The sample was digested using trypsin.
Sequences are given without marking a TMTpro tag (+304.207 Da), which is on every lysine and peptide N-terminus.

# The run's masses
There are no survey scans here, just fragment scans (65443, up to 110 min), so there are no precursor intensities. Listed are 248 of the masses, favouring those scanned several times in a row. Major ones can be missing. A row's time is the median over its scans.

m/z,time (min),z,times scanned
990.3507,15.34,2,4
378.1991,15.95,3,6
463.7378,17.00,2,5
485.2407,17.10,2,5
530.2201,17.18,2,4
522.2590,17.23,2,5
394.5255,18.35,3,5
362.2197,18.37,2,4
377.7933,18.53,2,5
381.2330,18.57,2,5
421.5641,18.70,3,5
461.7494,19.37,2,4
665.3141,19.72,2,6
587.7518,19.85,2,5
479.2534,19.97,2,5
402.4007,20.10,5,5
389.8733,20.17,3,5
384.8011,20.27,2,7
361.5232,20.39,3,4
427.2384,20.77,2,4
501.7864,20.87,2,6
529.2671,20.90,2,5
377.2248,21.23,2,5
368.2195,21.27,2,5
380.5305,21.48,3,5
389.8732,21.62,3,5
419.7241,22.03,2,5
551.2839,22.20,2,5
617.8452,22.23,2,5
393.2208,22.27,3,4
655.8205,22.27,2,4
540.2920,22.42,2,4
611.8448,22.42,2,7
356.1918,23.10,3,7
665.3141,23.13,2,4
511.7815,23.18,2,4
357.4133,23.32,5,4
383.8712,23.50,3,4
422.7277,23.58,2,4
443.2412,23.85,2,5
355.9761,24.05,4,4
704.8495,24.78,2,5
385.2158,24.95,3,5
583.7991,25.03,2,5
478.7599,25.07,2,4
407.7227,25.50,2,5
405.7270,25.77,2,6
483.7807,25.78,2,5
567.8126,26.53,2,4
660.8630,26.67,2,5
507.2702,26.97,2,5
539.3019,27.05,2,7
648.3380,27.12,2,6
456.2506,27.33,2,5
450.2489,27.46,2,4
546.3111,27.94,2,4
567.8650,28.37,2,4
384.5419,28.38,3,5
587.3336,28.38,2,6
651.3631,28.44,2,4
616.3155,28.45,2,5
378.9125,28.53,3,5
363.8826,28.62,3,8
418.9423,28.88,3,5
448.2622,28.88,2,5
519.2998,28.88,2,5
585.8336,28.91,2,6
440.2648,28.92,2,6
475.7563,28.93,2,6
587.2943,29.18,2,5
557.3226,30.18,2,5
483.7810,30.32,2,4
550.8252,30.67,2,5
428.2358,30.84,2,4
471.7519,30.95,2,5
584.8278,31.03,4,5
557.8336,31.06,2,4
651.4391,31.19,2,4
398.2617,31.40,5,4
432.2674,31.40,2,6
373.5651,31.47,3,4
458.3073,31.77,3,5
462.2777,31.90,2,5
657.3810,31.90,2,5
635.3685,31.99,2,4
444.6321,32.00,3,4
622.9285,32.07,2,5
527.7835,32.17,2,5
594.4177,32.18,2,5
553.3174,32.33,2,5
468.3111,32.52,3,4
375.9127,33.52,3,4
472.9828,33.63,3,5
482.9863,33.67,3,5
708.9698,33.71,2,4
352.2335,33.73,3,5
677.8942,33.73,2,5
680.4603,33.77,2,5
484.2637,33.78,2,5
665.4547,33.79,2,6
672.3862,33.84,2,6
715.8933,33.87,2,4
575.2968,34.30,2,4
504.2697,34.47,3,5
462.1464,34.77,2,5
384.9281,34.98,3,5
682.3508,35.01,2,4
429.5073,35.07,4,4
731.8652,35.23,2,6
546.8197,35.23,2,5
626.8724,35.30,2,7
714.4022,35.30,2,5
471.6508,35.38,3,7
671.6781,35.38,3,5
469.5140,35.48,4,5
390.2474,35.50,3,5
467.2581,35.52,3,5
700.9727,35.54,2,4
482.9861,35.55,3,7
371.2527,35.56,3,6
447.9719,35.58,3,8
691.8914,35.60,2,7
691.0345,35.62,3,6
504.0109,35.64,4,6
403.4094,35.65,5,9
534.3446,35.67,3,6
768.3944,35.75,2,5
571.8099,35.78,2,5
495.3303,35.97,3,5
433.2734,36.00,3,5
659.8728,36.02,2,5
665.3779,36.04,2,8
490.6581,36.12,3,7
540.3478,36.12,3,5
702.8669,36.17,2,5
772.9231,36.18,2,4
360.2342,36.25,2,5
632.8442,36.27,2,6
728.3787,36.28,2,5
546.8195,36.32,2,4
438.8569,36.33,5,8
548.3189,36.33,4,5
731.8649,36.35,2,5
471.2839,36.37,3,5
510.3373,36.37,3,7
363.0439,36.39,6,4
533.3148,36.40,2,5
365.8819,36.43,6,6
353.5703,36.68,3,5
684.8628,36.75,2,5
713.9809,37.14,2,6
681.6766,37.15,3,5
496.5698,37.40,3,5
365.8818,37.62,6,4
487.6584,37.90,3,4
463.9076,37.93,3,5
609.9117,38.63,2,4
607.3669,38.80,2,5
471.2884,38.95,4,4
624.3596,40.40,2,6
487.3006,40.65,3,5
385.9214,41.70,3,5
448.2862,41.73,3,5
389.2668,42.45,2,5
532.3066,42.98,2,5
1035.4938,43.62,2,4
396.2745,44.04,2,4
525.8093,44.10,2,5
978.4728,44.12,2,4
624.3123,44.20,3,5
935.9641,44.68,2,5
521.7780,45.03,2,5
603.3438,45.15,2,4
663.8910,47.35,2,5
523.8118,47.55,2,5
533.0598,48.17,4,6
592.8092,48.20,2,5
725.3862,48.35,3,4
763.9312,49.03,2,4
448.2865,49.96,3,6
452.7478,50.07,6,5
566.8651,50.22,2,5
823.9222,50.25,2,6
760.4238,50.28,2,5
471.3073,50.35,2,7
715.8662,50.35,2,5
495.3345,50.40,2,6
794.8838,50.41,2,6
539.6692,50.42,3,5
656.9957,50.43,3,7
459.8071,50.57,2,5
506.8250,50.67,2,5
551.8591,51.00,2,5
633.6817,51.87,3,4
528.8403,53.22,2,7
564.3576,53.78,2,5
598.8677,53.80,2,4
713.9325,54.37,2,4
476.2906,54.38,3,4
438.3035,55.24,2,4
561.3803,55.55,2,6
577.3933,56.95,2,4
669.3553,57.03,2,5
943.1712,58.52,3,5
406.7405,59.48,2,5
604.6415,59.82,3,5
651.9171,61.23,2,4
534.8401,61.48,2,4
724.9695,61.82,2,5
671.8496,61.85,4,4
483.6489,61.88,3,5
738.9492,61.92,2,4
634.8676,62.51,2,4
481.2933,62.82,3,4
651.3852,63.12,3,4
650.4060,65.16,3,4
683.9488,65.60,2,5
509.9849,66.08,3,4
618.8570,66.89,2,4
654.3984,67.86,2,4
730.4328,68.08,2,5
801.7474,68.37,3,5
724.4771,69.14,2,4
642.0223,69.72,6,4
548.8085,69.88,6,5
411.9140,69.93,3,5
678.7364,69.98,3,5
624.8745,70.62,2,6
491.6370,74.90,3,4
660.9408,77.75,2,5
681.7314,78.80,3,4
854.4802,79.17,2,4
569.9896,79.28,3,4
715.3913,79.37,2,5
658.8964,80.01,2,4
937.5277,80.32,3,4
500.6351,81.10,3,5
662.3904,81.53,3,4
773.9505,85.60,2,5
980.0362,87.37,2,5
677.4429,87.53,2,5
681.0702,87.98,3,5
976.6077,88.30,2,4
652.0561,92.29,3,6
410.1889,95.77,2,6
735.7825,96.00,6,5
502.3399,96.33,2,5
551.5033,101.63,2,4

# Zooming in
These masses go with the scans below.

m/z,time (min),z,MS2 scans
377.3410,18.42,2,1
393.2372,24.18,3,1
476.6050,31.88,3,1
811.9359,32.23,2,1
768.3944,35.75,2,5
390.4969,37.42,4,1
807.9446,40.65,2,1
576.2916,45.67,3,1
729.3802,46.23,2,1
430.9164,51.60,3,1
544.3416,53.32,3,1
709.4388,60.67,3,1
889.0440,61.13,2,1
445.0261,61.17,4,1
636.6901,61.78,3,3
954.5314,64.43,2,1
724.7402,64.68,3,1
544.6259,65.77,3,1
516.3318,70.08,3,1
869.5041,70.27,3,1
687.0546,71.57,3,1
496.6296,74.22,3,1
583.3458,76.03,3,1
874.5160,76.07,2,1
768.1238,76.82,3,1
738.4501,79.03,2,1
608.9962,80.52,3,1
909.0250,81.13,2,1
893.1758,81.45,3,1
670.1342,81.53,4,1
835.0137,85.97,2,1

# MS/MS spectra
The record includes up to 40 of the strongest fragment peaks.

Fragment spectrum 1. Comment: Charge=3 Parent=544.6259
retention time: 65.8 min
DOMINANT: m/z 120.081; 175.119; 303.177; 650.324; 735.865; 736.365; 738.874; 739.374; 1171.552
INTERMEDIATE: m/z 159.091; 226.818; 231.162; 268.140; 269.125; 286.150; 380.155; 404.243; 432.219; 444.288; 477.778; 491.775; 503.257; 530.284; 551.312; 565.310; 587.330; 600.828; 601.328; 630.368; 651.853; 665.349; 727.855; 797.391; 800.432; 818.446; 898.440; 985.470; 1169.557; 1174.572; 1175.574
Peak labels: 175.12 is y1 +R, 303.18 is y2 +Q, 432.22 is y3 +E, 503.26 is y4 +A, 650.32 is y5 +F, 797.39 is y6 +F, 898.44 is y7 +T, 985.47 is y8 +S, 1171.55 is y9 +W, 231.16 is b1^2 +R, 491.78 is b5^2, 565.31 is b6^2 +F, 600.83 is b7^2 +A, 665.35 is b8^2 +E, 286.15 is y2-NH3, 630.37 is b2-NH3, 818.45 is b4-NH3, 120.08 is imm F, 159.09 is imm W, 601.33 is b7^2 M+1
Rank 1: RWSTFFAEQR
Reliability: 99%

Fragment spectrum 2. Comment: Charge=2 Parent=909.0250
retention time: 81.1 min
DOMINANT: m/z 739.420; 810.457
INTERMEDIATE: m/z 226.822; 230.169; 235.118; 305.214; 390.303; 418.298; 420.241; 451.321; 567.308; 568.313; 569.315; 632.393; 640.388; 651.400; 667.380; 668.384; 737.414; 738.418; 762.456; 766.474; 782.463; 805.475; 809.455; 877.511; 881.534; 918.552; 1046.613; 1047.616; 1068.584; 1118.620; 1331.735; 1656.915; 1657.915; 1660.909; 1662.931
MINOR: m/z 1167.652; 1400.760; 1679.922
Peak labels: 451.32 is y1 +K, 651.40 is y3 +AE, 418.30 is b1 +I, 390.30 is a1, 305.21 is tag ion
Rank 1: ISTWQFVAEK
Reliability: 90%

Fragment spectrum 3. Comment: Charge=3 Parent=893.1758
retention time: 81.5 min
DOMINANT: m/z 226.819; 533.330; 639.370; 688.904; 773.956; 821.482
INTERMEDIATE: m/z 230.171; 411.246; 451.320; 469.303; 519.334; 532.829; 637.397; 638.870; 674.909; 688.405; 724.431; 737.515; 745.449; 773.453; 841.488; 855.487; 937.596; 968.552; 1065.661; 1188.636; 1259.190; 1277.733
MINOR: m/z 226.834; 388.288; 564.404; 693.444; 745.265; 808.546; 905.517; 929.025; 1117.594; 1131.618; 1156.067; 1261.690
Peak labels: 451.32 is y1 +K, 637.40 is y2 +W, 724.43 is y3 +S, 821.48 is y4 +P, 411.25 is y4^2, 968.55 is y5 +F, 1131.62 is y6 +Y, 1188.64 is y7 +G, 737.52 is b1 +K, 808.55 is b2 +A, 937.60 is b3 +E, 469.30 is b3^2, 1065.66 is b4 +Q, 533.33 is b4^2, 1277.73 is b6 +PD, 639.37 is b6^2, 688.90 is b7^2 +V, 745.45 is b8^2 +I, 773.96 is b9^2 +G, 855.49 is b10^2 +Y, 929.03 is b11^2 +F
Rank 1: KAEQPDVIGYFPSWK
Reliability: 99%

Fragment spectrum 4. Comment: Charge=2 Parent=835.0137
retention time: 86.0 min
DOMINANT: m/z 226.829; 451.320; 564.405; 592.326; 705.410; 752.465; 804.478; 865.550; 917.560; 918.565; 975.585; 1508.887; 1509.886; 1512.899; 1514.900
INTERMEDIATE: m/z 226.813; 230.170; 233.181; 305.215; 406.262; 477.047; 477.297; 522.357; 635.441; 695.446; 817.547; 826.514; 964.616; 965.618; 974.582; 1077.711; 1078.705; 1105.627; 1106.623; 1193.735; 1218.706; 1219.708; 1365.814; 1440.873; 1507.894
Peak labels: 451.32 is y1 +K, 564.41 is y2 +I, 695.45 is y3 +M, 752.47 is y4 +G, 865.55 is y5 +L, 964.62 is y6 +V, 1077.71 is y7 +I, 406.26 is b1 +T, 477.30 is b2 +A, 592.33 is b3 +D, 705.41 is b4 +I, 804.48 is b5 +V, 917.56 is b6 +L, 974.58 is b7 +G, 1105.63 is b8 +M, 1218.71 is b9 +I, 305.22 is tag ion, 918.57 is b6 M+1, 1106.62 is b8 M+1
Rank 1: TADIVLGMIK
Reliability: 99%

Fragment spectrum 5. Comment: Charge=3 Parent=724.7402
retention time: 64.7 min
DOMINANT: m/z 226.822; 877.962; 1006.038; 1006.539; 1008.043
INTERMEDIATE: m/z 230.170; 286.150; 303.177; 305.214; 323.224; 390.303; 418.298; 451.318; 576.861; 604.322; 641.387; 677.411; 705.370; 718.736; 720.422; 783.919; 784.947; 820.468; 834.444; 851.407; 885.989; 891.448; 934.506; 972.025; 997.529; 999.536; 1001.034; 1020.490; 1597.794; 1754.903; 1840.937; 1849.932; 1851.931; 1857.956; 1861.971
Peak labels: 303.18 is y2 +QR, 604.32 is y5 +AMV, 705.37 is y6 +T, 891.45 is y7 +W, 1020.49 is y8 +E, 783.92 is y10^2 +NK, 834.44 is y11^2 +T, 1754.90 is y12 +S, 877.96 is y12^2, 418.30 is b1 +I, 720.42 is b4 +STN, 576.86 is b5^2 +K, 641.39 is b6^2 +E, 784.95 is b8^2 +WT, 820.47 is b9^2 +A, 885.99 is b10^2 +M, 286.15 is y2-NH3, 390.30 is a1, 718.74 is precursor-H2O^3, 305.21 is tag ion
Rank 1: ISTNKEWTAMVQR
Reliability: 99%

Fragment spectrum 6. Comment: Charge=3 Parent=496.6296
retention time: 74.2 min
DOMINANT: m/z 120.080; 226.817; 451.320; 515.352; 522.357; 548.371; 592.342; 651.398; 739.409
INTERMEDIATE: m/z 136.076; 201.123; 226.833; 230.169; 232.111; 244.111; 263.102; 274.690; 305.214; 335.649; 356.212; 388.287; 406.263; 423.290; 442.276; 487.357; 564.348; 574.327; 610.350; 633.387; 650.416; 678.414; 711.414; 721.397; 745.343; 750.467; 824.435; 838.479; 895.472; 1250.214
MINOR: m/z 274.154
Peak labels: -
Rank 1: not identified

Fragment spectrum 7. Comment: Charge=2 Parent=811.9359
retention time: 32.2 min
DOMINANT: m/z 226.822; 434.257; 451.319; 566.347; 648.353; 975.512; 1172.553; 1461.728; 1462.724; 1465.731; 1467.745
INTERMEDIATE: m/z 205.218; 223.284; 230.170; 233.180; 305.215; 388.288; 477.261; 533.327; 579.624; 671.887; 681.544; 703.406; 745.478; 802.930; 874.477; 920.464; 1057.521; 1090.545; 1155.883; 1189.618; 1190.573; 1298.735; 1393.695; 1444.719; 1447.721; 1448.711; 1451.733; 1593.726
Peak labels: 451.32 is y1 +K, 566.35 is y2 +D, 703.41 is y3 +H, 874.48 is y5 +GN, 975.51 is y6 +T, 1090.55 is y7 +D, 1189.62 is y8 +V, 434.26 is b1 +E, 533.33 is b2 +V, 648.35 is b3 +D, 920.46 is b6 +TGN, 1057.52 is b7 +H, 1172.55 is b8 +D, 802.93 is precursor-H2O^2, 305.22 is tag ion
Rank 1: EVDTGNHDK
Reliability: 99%

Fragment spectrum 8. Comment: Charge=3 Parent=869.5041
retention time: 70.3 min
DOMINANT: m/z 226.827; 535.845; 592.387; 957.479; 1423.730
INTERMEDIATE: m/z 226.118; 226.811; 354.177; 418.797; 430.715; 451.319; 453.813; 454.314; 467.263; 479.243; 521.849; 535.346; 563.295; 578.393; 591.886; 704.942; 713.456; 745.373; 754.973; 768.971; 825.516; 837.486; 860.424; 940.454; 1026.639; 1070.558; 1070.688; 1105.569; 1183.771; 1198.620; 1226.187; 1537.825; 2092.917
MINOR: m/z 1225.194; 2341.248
Peak labels: 563.30 is y5, 860.42 is y8 +PAE, 430.72 is y8^2, 957.48 is y9 +P, 479.24 is y9^2, 1070.56 is y10 +L, 1198.62 is y11 +Q, 1423.73 is y13 +PQ, 418.80 is b2^2 +KV, 454.31 is b3^2 +A, 1070.69 is b4 +Y, 535.85 is b4^2, 1183.77 is b5 +L, 592.39 is b5^2, 704.94 is b7^2 +PQ, 768.97 is b8^2 +Q, 825.52 is b9^2 +L, 940.45 is y9-NH3, 226.12 is int(PQ), 354.18 is int(PQQ), 467.26 is int(LPQQ)
Rank 1: KVAYLPQQLPPAEGMTVR
Reliability: 99%

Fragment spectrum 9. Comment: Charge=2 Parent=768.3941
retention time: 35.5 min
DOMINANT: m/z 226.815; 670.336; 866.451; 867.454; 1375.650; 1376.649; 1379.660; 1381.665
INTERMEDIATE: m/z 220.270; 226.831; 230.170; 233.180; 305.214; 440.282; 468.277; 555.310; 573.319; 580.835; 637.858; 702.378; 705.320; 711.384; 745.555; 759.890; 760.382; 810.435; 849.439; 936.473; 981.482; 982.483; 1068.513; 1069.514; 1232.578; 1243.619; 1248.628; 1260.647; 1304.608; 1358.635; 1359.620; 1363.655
Peak labels: -
Rank 1: no peptide assigned

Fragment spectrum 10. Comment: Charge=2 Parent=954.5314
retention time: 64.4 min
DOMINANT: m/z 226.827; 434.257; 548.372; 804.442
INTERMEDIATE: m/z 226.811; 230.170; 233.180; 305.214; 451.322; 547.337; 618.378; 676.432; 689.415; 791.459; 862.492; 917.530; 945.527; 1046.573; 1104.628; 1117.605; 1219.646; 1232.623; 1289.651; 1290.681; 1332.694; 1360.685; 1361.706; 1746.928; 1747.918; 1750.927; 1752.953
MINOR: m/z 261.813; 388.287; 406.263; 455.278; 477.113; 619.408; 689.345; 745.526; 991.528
Peak labels: 451.32 is y1 +K, 548.37 is y2 +P, 619.41 is y3 +A, 676.43 is y4 +G, 791.46 is y5 +N(+0.98), 862.49 is y6 +A, 991.53 is y7 +E, 1104.63 is y8 +L, 1219.65 is y9 +D, 1290.68 is y10 +A, 1361.71 is y11 +A, 434.26 is b1 +E, 547.34 is b2 +I, 618.38 is b3 +A, 689.42 is b4 +A, 804.44 is b5 +D, 917.53 is b6 +L, 1046.57 is b7 +E, 1117.61 is b8 +A, 1232.62 is b9 +N(+0.98), 1289.65 is b10 +G, 1360.69 is b11 +A, 406.26 is a1, 1332.69 is a11, 945.53 is precursor-H2O^2, 305.21 is tag ion
Rank 1: EIAADLEAN(+0.98)GAPK
Reliability: 99%

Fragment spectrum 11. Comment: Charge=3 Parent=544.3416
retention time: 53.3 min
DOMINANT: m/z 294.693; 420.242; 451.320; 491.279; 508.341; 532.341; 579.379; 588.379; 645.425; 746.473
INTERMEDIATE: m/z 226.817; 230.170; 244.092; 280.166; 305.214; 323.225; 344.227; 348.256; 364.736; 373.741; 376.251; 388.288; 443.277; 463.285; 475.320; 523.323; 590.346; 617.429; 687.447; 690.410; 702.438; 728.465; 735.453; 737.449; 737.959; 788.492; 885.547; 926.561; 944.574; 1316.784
Peak labels: 451.32 is y1 +K, 588.38 is y2 +H, 294.69 is y2^2, 687.45 is y3 +V, 344.23 is y3^2, 788.49 is y4 +T, 885.55 is y5 +P, 443.28 is y5^2, 376.25 is b1 +A, 475.32 is b2 +V, 532.34 is b3 +G, 645.43 is b4 +L, 746.47 is b5 +T, 944.57 is b7 +PT, 728.47 is b5-H2O, 926.56 is b7-H2O, 348.26 is a1, 617.43 is a4, 305.21 is tag ion
Rank 1: AVGLTPTVHK
Reliability: 99%

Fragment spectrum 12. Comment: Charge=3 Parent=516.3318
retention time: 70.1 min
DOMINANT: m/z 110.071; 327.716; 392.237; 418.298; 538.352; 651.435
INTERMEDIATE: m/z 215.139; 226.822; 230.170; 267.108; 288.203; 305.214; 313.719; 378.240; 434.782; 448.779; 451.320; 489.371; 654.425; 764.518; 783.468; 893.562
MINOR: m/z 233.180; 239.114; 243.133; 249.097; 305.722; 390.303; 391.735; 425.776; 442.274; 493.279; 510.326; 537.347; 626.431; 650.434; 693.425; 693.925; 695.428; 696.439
Peak labels: 451.32 is y1 +K, 538.35 is y2 +S, 651.44 is y3 +L, 764.52 is y4 +I, 893.56 is y5 +E, 418.30 is b1 +L, 654.43 is b3 +VH, 327.72 is b3^2, 783.47 is b4 +E, 392.24 is b4^2, 448.78 is b5^2 +I, 390.30 is a1, 489.37 is a2, 626.43 is a3, 510.33 is precursor-H2O^3, 215.14 is int(EI-CO), 239.11 is int(HE-CO), 243.13 is int(EI), 249.10 is int(HE-H2O), 267.11 is int(HE), 493.28 is int(HEIL), 110.07 is imm H, 305.21 is tag ion
Rank 1: LVHEILSK
Reliability: 99%

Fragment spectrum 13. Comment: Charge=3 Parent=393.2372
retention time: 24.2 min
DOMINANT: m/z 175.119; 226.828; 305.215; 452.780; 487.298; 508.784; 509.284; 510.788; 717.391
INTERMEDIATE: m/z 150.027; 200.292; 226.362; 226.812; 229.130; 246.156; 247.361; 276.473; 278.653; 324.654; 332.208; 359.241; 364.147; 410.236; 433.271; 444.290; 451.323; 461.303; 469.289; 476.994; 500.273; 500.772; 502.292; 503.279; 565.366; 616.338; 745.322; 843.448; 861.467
Peak labels: 175.12 is y1 +R, 246.16 is y2 +A, 359.24 is y3 +I, 487.30 is y4 +Q, 616.34 is y5 +E, 717.39 is y6 +T, 410.24 is b4^2, 502.29 is b6^2 +IA, 229.13 is y2-NH3, 469.29 is y4-H2O, 305.22 is tag ion
Rank 1: RTEQIAR
Reliability: 98%

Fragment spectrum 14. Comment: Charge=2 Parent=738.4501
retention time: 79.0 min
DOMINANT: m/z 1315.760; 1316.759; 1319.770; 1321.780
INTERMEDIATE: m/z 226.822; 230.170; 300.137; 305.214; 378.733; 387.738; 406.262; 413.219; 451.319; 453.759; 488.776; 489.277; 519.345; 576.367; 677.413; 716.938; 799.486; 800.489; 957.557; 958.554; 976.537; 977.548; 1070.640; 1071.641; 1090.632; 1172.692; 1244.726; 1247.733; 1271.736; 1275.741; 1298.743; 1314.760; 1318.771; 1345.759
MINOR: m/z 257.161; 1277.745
Peak labels: 799.49 is y7, 957.56 is y9 +GT, 1070.64 is y10 +L, 406.26 is b1 +T, 519.35 is b2 +L, 576.37 is b3 +G, 677.41 is b4 +T, 976.54 is b7 +PMA, 257.16 is y2-NH3, 305.21 is tag ion, 977.55 is b7 M+1
Rank 1: TLGTPMAIIVR
Reliability: 99%

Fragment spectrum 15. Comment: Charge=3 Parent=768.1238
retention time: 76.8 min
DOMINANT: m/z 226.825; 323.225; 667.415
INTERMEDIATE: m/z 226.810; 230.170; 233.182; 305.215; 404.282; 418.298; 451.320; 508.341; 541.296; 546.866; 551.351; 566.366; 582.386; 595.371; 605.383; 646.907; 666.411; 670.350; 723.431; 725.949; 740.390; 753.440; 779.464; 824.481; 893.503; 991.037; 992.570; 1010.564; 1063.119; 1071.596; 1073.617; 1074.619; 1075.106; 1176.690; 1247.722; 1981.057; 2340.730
Peak labels: 451.32 is y1 +K, 508.34 is y2 +G, 666.41 is y4 +GT, 723.43 is y5 +G, 824.48 is y6 +T, 1010.56 is y7 +W, 418.30 is b1 +L, 546.87 is b4^2 +KEL, 582.39 is b5^2 +A, 646.91 is b6^2 +E, 305.22 is tag ion
Rank 1: LKELAEWTGGTGK
Reliability: 99%

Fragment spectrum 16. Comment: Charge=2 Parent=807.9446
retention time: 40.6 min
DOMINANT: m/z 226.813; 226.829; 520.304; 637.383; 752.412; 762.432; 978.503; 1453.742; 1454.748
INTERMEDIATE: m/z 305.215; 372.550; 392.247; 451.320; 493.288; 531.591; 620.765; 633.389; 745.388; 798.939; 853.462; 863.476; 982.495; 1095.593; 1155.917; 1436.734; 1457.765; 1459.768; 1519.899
Peak labels: 451.32 is y1 +K, 637.38 is y3 +GE, 752.41 is y4 +N(+0.98), 853.46 is y5 +T, 982.50 is y6 +E, 1095.59 is y7 +I, 392.25 is b1 +S, 520.30 is b2 +Q, 633.39 is b3 +I, 762.43 is b4 +E, 863.48 is b5 +T, 978.50 is b6 +N(+0.98), 798.94 is precursor-H2O^2, 305.22 is tag ion
Rank 1: SQIETN(+0.98)GEK
Reliability: 99%

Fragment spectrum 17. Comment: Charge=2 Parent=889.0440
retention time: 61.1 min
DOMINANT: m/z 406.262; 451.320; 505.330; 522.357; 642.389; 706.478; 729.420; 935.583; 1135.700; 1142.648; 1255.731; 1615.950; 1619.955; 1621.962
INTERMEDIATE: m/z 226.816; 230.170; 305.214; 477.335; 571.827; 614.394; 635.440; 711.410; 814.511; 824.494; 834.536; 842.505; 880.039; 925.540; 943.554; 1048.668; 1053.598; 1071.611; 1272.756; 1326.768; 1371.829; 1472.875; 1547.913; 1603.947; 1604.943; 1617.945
Peak labels: 451.32 is y1 +K, 522.36 is y2 +A, 635.44 is y3 +L, 706.48 is y4 +A, 834.54 is y5 +Q, 935.58 is y6 +T, 1048.67 is y7 +L, 1135.70 is y8 +S, 1272.76 is y9 +H, 1371.83 is y10 +V, 406.26 is b1 +T, 505.33 is b2 +V, 642.39 is b3 +H, 729.42 is b4 +S, 842.51 is b5 +L, 943.55 is b6 +T, 1071.61 is b7 +Q, 1142.65 is b8 +A, 571.83 is b8^2, 1255.73 is b9 +L, 1326.77 is b10 +A, 711.41 is b4-H2O, 824.49 is b5-H2O, 925.54 is b6-H2O, 1053.60 is b7-H2O, 477.34 is a2, 614.39 is a3, 814.51 is a5, 880.04 is precursor-H2O^2, 305.21 is tag ion
Rank 1: TVHSLTQALAK
Reliability: 99%

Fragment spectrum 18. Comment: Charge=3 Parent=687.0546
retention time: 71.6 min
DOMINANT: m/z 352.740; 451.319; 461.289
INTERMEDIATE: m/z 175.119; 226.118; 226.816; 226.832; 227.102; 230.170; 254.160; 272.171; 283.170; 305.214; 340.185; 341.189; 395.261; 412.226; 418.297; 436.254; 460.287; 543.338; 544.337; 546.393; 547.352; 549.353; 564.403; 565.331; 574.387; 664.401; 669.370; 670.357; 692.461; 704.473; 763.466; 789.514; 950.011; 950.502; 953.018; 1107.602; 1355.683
Peak labels: 451.32 is y1 +K, 704.47 is y3 +PR, 352.74 is y3^2, 436.25 is b1 +M, 1355.68 is b10, 305.21 is tag ion
Rank 1: MLGFESTIGDPRK
Reliability: 90%
Probably co-isolated: LM(+15.99)VVSEQYPQLK, 3+, precursor 687.06. Ions: 564.40 is y2, 565.33 is b2, 664.40 is b3, 692.46 is y3, 763.47 is b4, 789.51 is y4, 1107.60 is b7

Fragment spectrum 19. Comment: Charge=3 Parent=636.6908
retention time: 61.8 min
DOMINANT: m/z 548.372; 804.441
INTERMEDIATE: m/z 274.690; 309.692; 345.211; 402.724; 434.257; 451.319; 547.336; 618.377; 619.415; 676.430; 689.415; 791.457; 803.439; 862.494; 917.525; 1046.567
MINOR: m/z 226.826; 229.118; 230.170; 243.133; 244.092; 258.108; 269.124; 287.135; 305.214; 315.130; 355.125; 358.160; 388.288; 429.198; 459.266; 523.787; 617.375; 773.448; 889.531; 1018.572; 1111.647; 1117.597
The same neutral mass as scan 10, in a different charge state, but 3 min earlier. Recurring here: that scan's b7, b8, y1, y2, y3, y4, y5 and y6.
Peak labels: 451.32 is y1 +K, 548.37 is y2 +P, 274.69 is y2^2, 619.42 is y3 +A, 676.43 is y4 +G, 791.46 is y5 +N(+0.98), 862.49 is y6 +A, 434.26 is b1 +E, 547.34 is b2 +I, 618.38 is b3 +A, 689.42 is b4 +A, 804.44 is b5 +D, 917.53 is b6 +L, 1046.57 is b7 +E, 1117.60 is b8 +A, 889.53 is a6, 1018.57 is a7, 229.12 is int(DL), 243.13 is int(LE), 244.09 is int(AN(+0.98)G), 258.11 is int(AAD), 315.13 is int(AN(+0.98)GA), 358.16 is int(DLE), 429.20 is int(ADLE), 305.21 is tag ion
Rank 1: EIAADLEAN(+0.98)GAPK
Reliability: 99%

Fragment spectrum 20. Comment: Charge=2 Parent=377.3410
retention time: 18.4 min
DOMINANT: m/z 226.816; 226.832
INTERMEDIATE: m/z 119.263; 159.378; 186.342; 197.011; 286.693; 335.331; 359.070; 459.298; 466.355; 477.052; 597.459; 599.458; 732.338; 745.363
Peak labels: -
Rank 1: not identified

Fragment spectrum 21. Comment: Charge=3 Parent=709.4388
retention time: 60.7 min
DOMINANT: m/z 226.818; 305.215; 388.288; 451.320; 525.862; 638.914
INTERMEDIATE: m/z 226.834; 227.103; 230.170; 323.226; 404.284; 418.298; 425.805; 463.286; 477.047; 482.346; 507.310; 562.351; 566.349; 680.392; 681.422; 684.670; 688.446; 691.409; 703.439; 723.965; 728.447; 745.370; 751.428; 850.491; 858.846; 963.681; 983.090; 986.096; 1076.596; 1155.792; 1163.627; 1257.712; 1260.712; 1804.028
Peak labels: 451.32 is y1 +K, 566.35 is y2 +D, 680.39 is y3 +N, 751.43 is y4 +A, 850.49 is y5 +V, 1076.60 is y7 +PE, 1163.63 is y8 +S, 425.81 is b2^2 +KL, 963.68 is b3 +L, 482.35 is b3^2, 525.86 is b4^2 +S, 638.91 is b6^2 +PE, 688.45 is b7^2 +V, 723.97 is b8^2 +A, 703.44 is precursor-H2O^3, 305.22 is tag ion
Rank 1: KLLSPEVANDK
Reliability: 99%

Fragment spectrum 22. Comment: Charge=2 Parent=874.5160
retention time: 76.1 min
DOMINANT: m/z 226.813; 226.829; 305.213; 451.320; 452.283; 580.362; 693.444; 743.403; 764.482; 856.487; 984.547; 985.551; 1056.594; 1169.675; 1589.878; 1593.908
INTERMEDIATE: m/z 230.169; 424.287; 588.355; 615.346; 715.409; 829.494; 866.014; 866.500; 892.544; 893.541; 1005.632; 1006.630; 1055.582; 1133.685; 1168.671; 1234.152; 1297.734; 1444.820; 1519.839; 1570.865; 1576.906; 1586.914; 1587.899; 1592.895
Peak labels: 451.32 is y1 +K, 580.36 is y2 +E, 693.44 is y3 +I, 764.48 is y4 +A, 892.54 is y5 +Q, 1005.63 is y6 +L, 1133.69 is y7 +Q, 452.28 is b1 +F, 615.35 is b2 +Y, 743.40 is b3 +Q, 856.49 is b4 +L, 984.55 is b5 +Q, 1055.58 is b6 +A, 1168.67 is b7 +I, 424.29 is a1, 715.41 is a3, 305.21 is tag ion, 985.55 is b5 M+1, 1006.63 is y6 M+1
Rank 1: FYQLQAIEK
Reliability: 99%

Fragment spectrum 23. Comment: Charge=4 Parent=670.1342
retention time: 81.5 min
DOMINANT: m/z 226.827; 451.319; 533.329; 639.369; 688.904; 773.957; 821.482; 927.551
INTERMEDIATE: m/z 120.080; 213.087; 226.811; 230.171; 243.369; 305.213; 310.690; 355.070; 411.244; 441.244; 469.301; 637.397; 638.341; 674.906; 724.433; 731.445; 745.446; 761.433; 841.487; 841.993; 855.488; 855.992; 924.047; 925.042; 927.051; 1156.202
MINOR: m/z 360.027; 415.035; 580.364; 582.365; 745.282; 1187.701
Same neutral mass as scan 3, at another charge and at about the same time. Recurring here: that scan's b8^2, b9^2, b10^2, y1, y2, y3, y4 and y4^2.
Peak labels: 451.32 is y1 +K, 637.40 is y2 +W, 724.43 is y3 +S, 821.48 is y4 +P, 411.24 is y4^2, 469.30 is b3^2 +KAE, 533.33 is b4^2 +Q, 639.37 is b6^2 +PD, 688.90 is b7^2 +V, 745.45 is b8^2 +I, 773.96 is b9^2 +G, 855.49 is b10^2 +Y, 310.69 is y2-NH3^2, 213.09 is int(PD), 120.08 is imm F, 305.21 is tag ion, 855.99 is b10^2 M+1
Rank 1: KAEQPDVIGYFPSWK
Reliability: 99%

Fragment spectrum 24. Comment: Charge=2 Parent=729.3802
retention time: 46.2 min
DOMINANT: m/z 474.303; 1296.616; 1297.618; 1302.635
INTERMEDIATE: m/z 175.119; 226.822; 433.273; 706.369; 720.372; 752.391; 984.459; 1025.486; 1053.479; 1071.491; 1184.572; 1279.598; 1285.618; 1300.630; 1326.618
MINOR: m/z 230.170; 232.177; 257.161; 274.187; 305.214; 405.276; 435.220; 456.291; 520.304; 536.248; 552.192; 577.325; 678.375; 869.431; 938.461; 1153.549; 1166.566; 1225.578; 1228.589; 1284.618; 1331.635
Peak labels: 175.12 is y1 +R, 274.19 is y2 +V, 474.30 is y4 +SI, 752.39 is y6 +YD, 938.46 is y8 +GE, 1025.49 is y9 +S, 433.27 is b1 +Q, 520.30 is b2 +S, 577.33 is b3 +G, 706.37 is b4 +E, 869.43 is b5 +Y, 984.46 is b6 +D, 1071.49 is b7 +S, 1184.57 is b8 +I, 257.16 is y2-NH3, 456.29 is y4-H2O, 1053.48 is b7-H2O, 1166.57 is b8-H2O, 405.28 is a1, 678.38 is a4, 720.37 is precursor-H2O^2, 305.21 is tag ion
Rank 1: QSGEYDSIVR
Reliability: 99%

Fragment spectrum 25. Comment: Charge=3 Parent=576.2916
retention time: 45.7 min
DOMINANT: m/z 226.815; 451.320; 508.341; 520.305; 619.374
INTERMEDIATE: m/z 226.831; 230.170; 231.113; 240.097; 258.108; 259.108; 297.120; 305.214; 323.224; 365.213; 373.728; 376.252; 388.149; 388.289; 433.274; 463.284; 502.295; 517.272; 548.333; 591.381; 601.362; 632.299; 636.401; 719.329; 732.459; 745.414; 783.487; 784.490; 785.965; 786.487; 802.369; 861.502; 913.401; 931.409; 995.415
Peak labels: 517.27 is y4, 632.30 is y5 +D, 719.33 is y6 +S, 995.42 is y8 +EM(+15.99), 433.27 is b1 +Q, 520.31 is b2 +S, 619.37 is b3 +V, 732.46 is b4 +L, 861.50 is b5 +E, 802.37 is y7-CH4SO, 931.41 is y8-CH4SO, 502.30 is b2-H2O, 601.36 is b3-H2O, 591.38 is a3, 305.21 is tag ion
Rank 1: QSVLEM(+15.99)SDVNER
Reliability: 99%

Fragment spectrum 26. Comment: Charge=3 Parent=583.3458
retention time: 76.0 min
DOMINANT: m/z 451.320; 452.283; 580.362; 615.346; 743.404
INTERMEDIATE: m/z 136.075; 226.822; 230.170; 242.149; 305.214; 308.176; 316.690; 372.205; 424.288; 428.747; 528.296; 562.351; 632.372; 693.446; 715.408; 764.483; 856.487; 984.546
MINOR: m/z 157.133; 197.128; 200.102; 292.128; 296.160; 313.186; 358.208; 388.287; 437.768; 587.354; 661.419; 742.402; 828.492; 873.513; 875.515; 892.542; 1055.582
Same neutral mass as scan 22, in a different charge state and at about the same time. Recurring here: that scan's b4, b5, b6, y1, y2, y3, y4 and y5.
Peak labels: 451.32 is y1 +K, 580.36 is y2 +E, 693.45 is y3 +I, 764.48 is y4 +A, 892.54 is y5 +Q, 452.28 is b1 +F, 615.35 is b2 +Y, 743.40 is b3 +Q, 856.49 is b4 +L, 984.55 is b5 +Q, 1055.58 is b6 +A, 562.35 is y2-H2O, 875.52 is y5-NH3, 437.77 is y5-H2O^2, 424.29 is a1, 587.35 is a2, 715.41 is a3, 828.49 is a4, 200.10 is int(QA), 242.15 is int(QL), 292.13 is int(YQ), 313.19 is int(LQA), 136.08 is imm Y, 305.21 is tag ion
Rank 1: FYQLQAIEK
Reliability: 99%

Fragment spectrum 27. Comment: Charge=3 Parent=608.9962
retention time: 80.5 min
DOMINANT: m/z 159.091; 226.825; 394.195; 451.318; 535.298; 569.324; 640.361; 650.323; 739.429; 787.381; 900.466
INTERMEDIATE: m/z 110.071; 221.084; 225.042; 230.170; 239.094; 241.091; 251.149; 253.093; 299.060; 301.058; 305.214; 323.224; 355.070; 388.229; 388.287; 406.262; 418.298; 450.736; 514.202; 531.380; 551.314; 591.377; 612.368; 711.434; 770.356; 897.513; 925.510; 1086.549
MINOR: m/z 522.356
Peak labels: 388.23 is y3 +NVR, 535.30 is y4 +F, 650.32 is y5 +D, 787.38 is y6 +H, 394.20 is y6^2, 900.47 is y7 +L, 450.74 is y7^2, 1086.55 is y8 +W, 406.26 is b1 +T, 569.32 is b2 +Y, 640.36 is b3 +A, 739.43 is b4 +V, 925.51 is b5 +W, 770.36 is y6-NH3, 551.31 is b2-H2O, 612.37 is a3, 711.43 is a4, 897.51 is a5, 251.15 is int(LH), 253.09 is int(HD), 514.20 is int(HDFN), 110.07 is imm H, 159.09 is imm W, 305.21 is tag ion
Rank 1: TYAVWLHDFNVR
Reliability: 99%

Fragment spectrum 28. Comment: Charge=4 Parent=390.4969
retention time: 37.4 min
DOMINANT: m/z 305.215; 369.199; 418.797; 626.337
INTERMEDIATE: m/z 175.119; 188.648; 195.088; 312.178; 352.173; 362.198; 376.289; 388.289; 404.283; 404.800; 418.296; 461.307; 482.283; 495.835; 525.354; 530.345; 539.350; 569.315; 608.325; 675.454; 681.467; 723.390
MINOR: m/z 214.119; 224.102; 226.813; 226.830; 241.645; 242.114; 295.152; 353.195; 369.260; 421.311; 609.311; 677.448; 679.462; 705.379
Peak labels: 175.12 is y1 +R, 312.18 is y2 +H, 369.20 is y3 +G, 482.28 is y4 +L, 241.65 is y4^2, 569.32 is y5 +S, 626.34 is y6 +G, 723.39 is y7 +P, 362.20 is y7^2, 404.28 is b1 +V, 418.80 is b2^2 +K, 495.84 is b4^2 +PG, 539.35 is b5^2 +S, 295.15 is y2-NH3, 352.17 is y3-NH3, 608.33 is y6-H2O, 609.31 is y6-NH3, 705.38 is y7-H2O, 353.20 is y7-H2O^2, 530.35 is b5-H2O^2, 376.29 is a1, 195.09 is int(GH), 224.10 is int(PGS-H2O), 242.11 is int(PGS), 305.22 is tag ion
Rank 1: VKPGSLGHR
Reliability: 99%

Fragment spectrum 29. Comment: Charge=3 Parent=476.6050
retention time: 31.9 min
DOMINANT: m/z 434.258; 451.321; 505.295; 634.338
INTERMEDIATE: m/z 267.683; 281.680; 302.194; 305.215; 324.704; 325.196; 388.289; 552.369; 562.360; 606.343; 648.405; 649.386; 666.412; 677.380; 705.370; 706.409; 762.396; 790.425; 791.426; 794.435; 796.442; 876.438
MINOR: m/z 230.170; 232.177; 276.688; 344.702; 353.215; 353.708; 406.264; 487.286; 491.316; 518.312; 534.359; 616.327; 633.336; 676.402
Peak labels: 451.32 is y1 +K, 552.37 is y2 +T, 276.69 is y2^2, 666.41 is y3 +N, 434.26 is b1 +E, 505.30 is b2 +A, 634.34 is b3 +E, 705.37 is b4 +A, 762.40 is b5 +G, 876.44 is b6 +N, 534.36 is y2-H2O, 267.68 is y2-H2O^2, 648.41 is y3-H2O, 649.39 is y3-NH3, 324.70 is y3-H2O^2, 325.20 is y3-NH3^2, 706.41 is y4-NH3, 353.22 is y4-H2O^2, 353.71 is y4-NH3^2, 487.29 is b2-H2O, 616.33 is b3-H2O, 406.26 is a1, 606.34 is a3, 677.38 is a4, 305.22 is tag ion
Rank 1: EAEAGNTK
Reliability: 99%

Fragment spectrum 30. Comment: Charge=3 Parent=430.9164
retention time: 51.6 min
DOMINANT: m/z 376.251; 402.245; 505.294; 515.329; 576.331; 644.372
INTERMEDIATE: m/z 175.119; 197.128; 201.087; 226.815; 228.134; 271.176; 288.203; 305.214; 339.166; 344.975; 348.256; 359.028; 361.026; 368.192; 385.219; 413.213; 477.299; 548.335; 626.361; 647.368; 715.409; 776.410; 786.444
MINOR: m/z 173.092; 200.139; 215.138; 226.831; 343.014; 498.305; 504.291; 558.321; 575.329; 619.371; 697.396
Peak labels: 175.12 is y1 +R, 288.20 is y2 +L, 402.25 is y3 +N, 515.33 is y4 +I, 644.37 is y5 +E, 715.41 is y6 +A, 786.44 is y7 +A, 376.25 is b1 +A, 505.29 is b2 +E, 576.33 is b3 +A, 647.37 is b4 +A, 776.41 is b5 +E, 271.18 is y2-NH3, 385.22 is y3-NH3, 498.31 is y4-NH3, 626.36 is y5-H2O, 697.40 is y6-H2O, 558.32 is b3-H2O, 348.26 is a1, 477.30 is a2, 548.34 is a3, 619.37 is a4, 173.09 is int(EA-CO), 200.14 is int(IN-CO), 201.09 is int(EA), 228.13 is int(IN), 305.21 is tag ion
Rank 1: AEAAEINLR
Reliability: 99%

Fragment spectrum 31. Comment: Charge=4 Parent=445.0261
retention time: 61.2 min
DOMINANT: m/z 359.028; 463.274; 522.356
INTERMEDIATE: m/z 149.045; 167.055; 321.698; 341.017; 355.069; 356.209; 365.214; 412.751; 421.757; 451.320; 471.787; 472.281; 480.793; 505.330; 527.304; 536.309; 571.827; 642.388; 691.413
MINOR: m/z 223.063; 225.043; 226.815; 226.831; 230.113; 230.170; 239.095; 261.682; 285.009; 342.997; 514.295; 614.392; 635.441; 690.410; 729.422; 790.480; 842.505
The same neutral mass as scan 17, at another charge and at about the same time. Recurring here: that scan's b2, b3, b4, b5, b8^2, y1, y2 and y3.
Peak labels: 451.32 is y1 +K, 522.36 is y2 +A, 261.68 is y2^2, 635.44 is y3 +L, 505.33 is b2 +TV, 642.39 is b3 +H, 321.70 is b3^2, 729.42 is b4 +S, 365.21 is b4^2, 842.51 is b5 +L, 421.76 is b5^2, 472.28 is b6^2 +T, 536.31 is b7^2 +Q, 571.83 is b8^2 +A, 356.21 is b4-H2O^2, 412.75 is b5-H2O^2, 463.27 is b6-H2O^2, 527.30 is b7-H2O^2, 614.39 is a3, 230.11 is int(TQ)
Rank 1: TVHSLTQALAK
Reliability: 99%

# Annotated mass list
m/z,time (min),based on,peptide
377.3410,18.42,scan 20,not assigned
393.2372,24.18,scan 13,RTEQIAR
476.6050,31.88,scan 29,EAEAGNTK
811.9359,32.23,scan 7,EVDTGNHDK
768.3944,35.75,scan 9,not assigned
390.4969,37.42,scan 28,VKPGSLGHR
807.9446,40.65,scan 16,SQIETN(+0.98)GEK
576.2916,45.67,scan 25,QSVLEM(+15.99)SDVNER
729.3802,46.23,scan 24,QSGEYDSIVR
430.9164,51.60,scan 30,AEAAEINLR
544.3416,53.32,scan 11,AVGLTPTVHK
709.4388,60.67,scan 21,KLLSPEVANDK
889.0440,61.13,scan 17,TVHSLTQALAK
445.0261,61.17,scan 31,TVHSLTQALAK
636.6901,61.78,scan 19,EIAADLEAN(+0.98)GAPK
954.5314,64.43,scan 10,EIAADLEAN(+0.98)GAPK
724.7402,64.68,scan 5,ISTNKEWTAMVQR
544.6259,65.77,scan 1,RWSTFFAEQR
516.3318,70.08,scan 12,LVHEILSK
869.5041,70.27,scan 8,KVAYLPQQLPPAEGMTVR
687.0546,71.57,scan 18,MLGFESTIGDPRK
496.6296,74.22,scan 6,not assigned
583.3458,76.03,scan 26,FYQLQAIEK
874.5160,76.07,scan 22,FYQLQAIEK
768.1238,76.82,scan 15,LKELAEWTGGTGK
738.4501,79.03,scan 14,TLGTPMAIIVR
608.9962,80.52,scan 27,TYAVWLHDFNVR
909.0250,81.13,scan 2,ISTWQFVAEK
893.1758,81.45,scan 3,KAEQPDVIGYFPSWK
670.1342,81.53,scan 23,KAEQPDVIGYFPSWK
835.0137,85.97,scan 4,TADIVLGMIK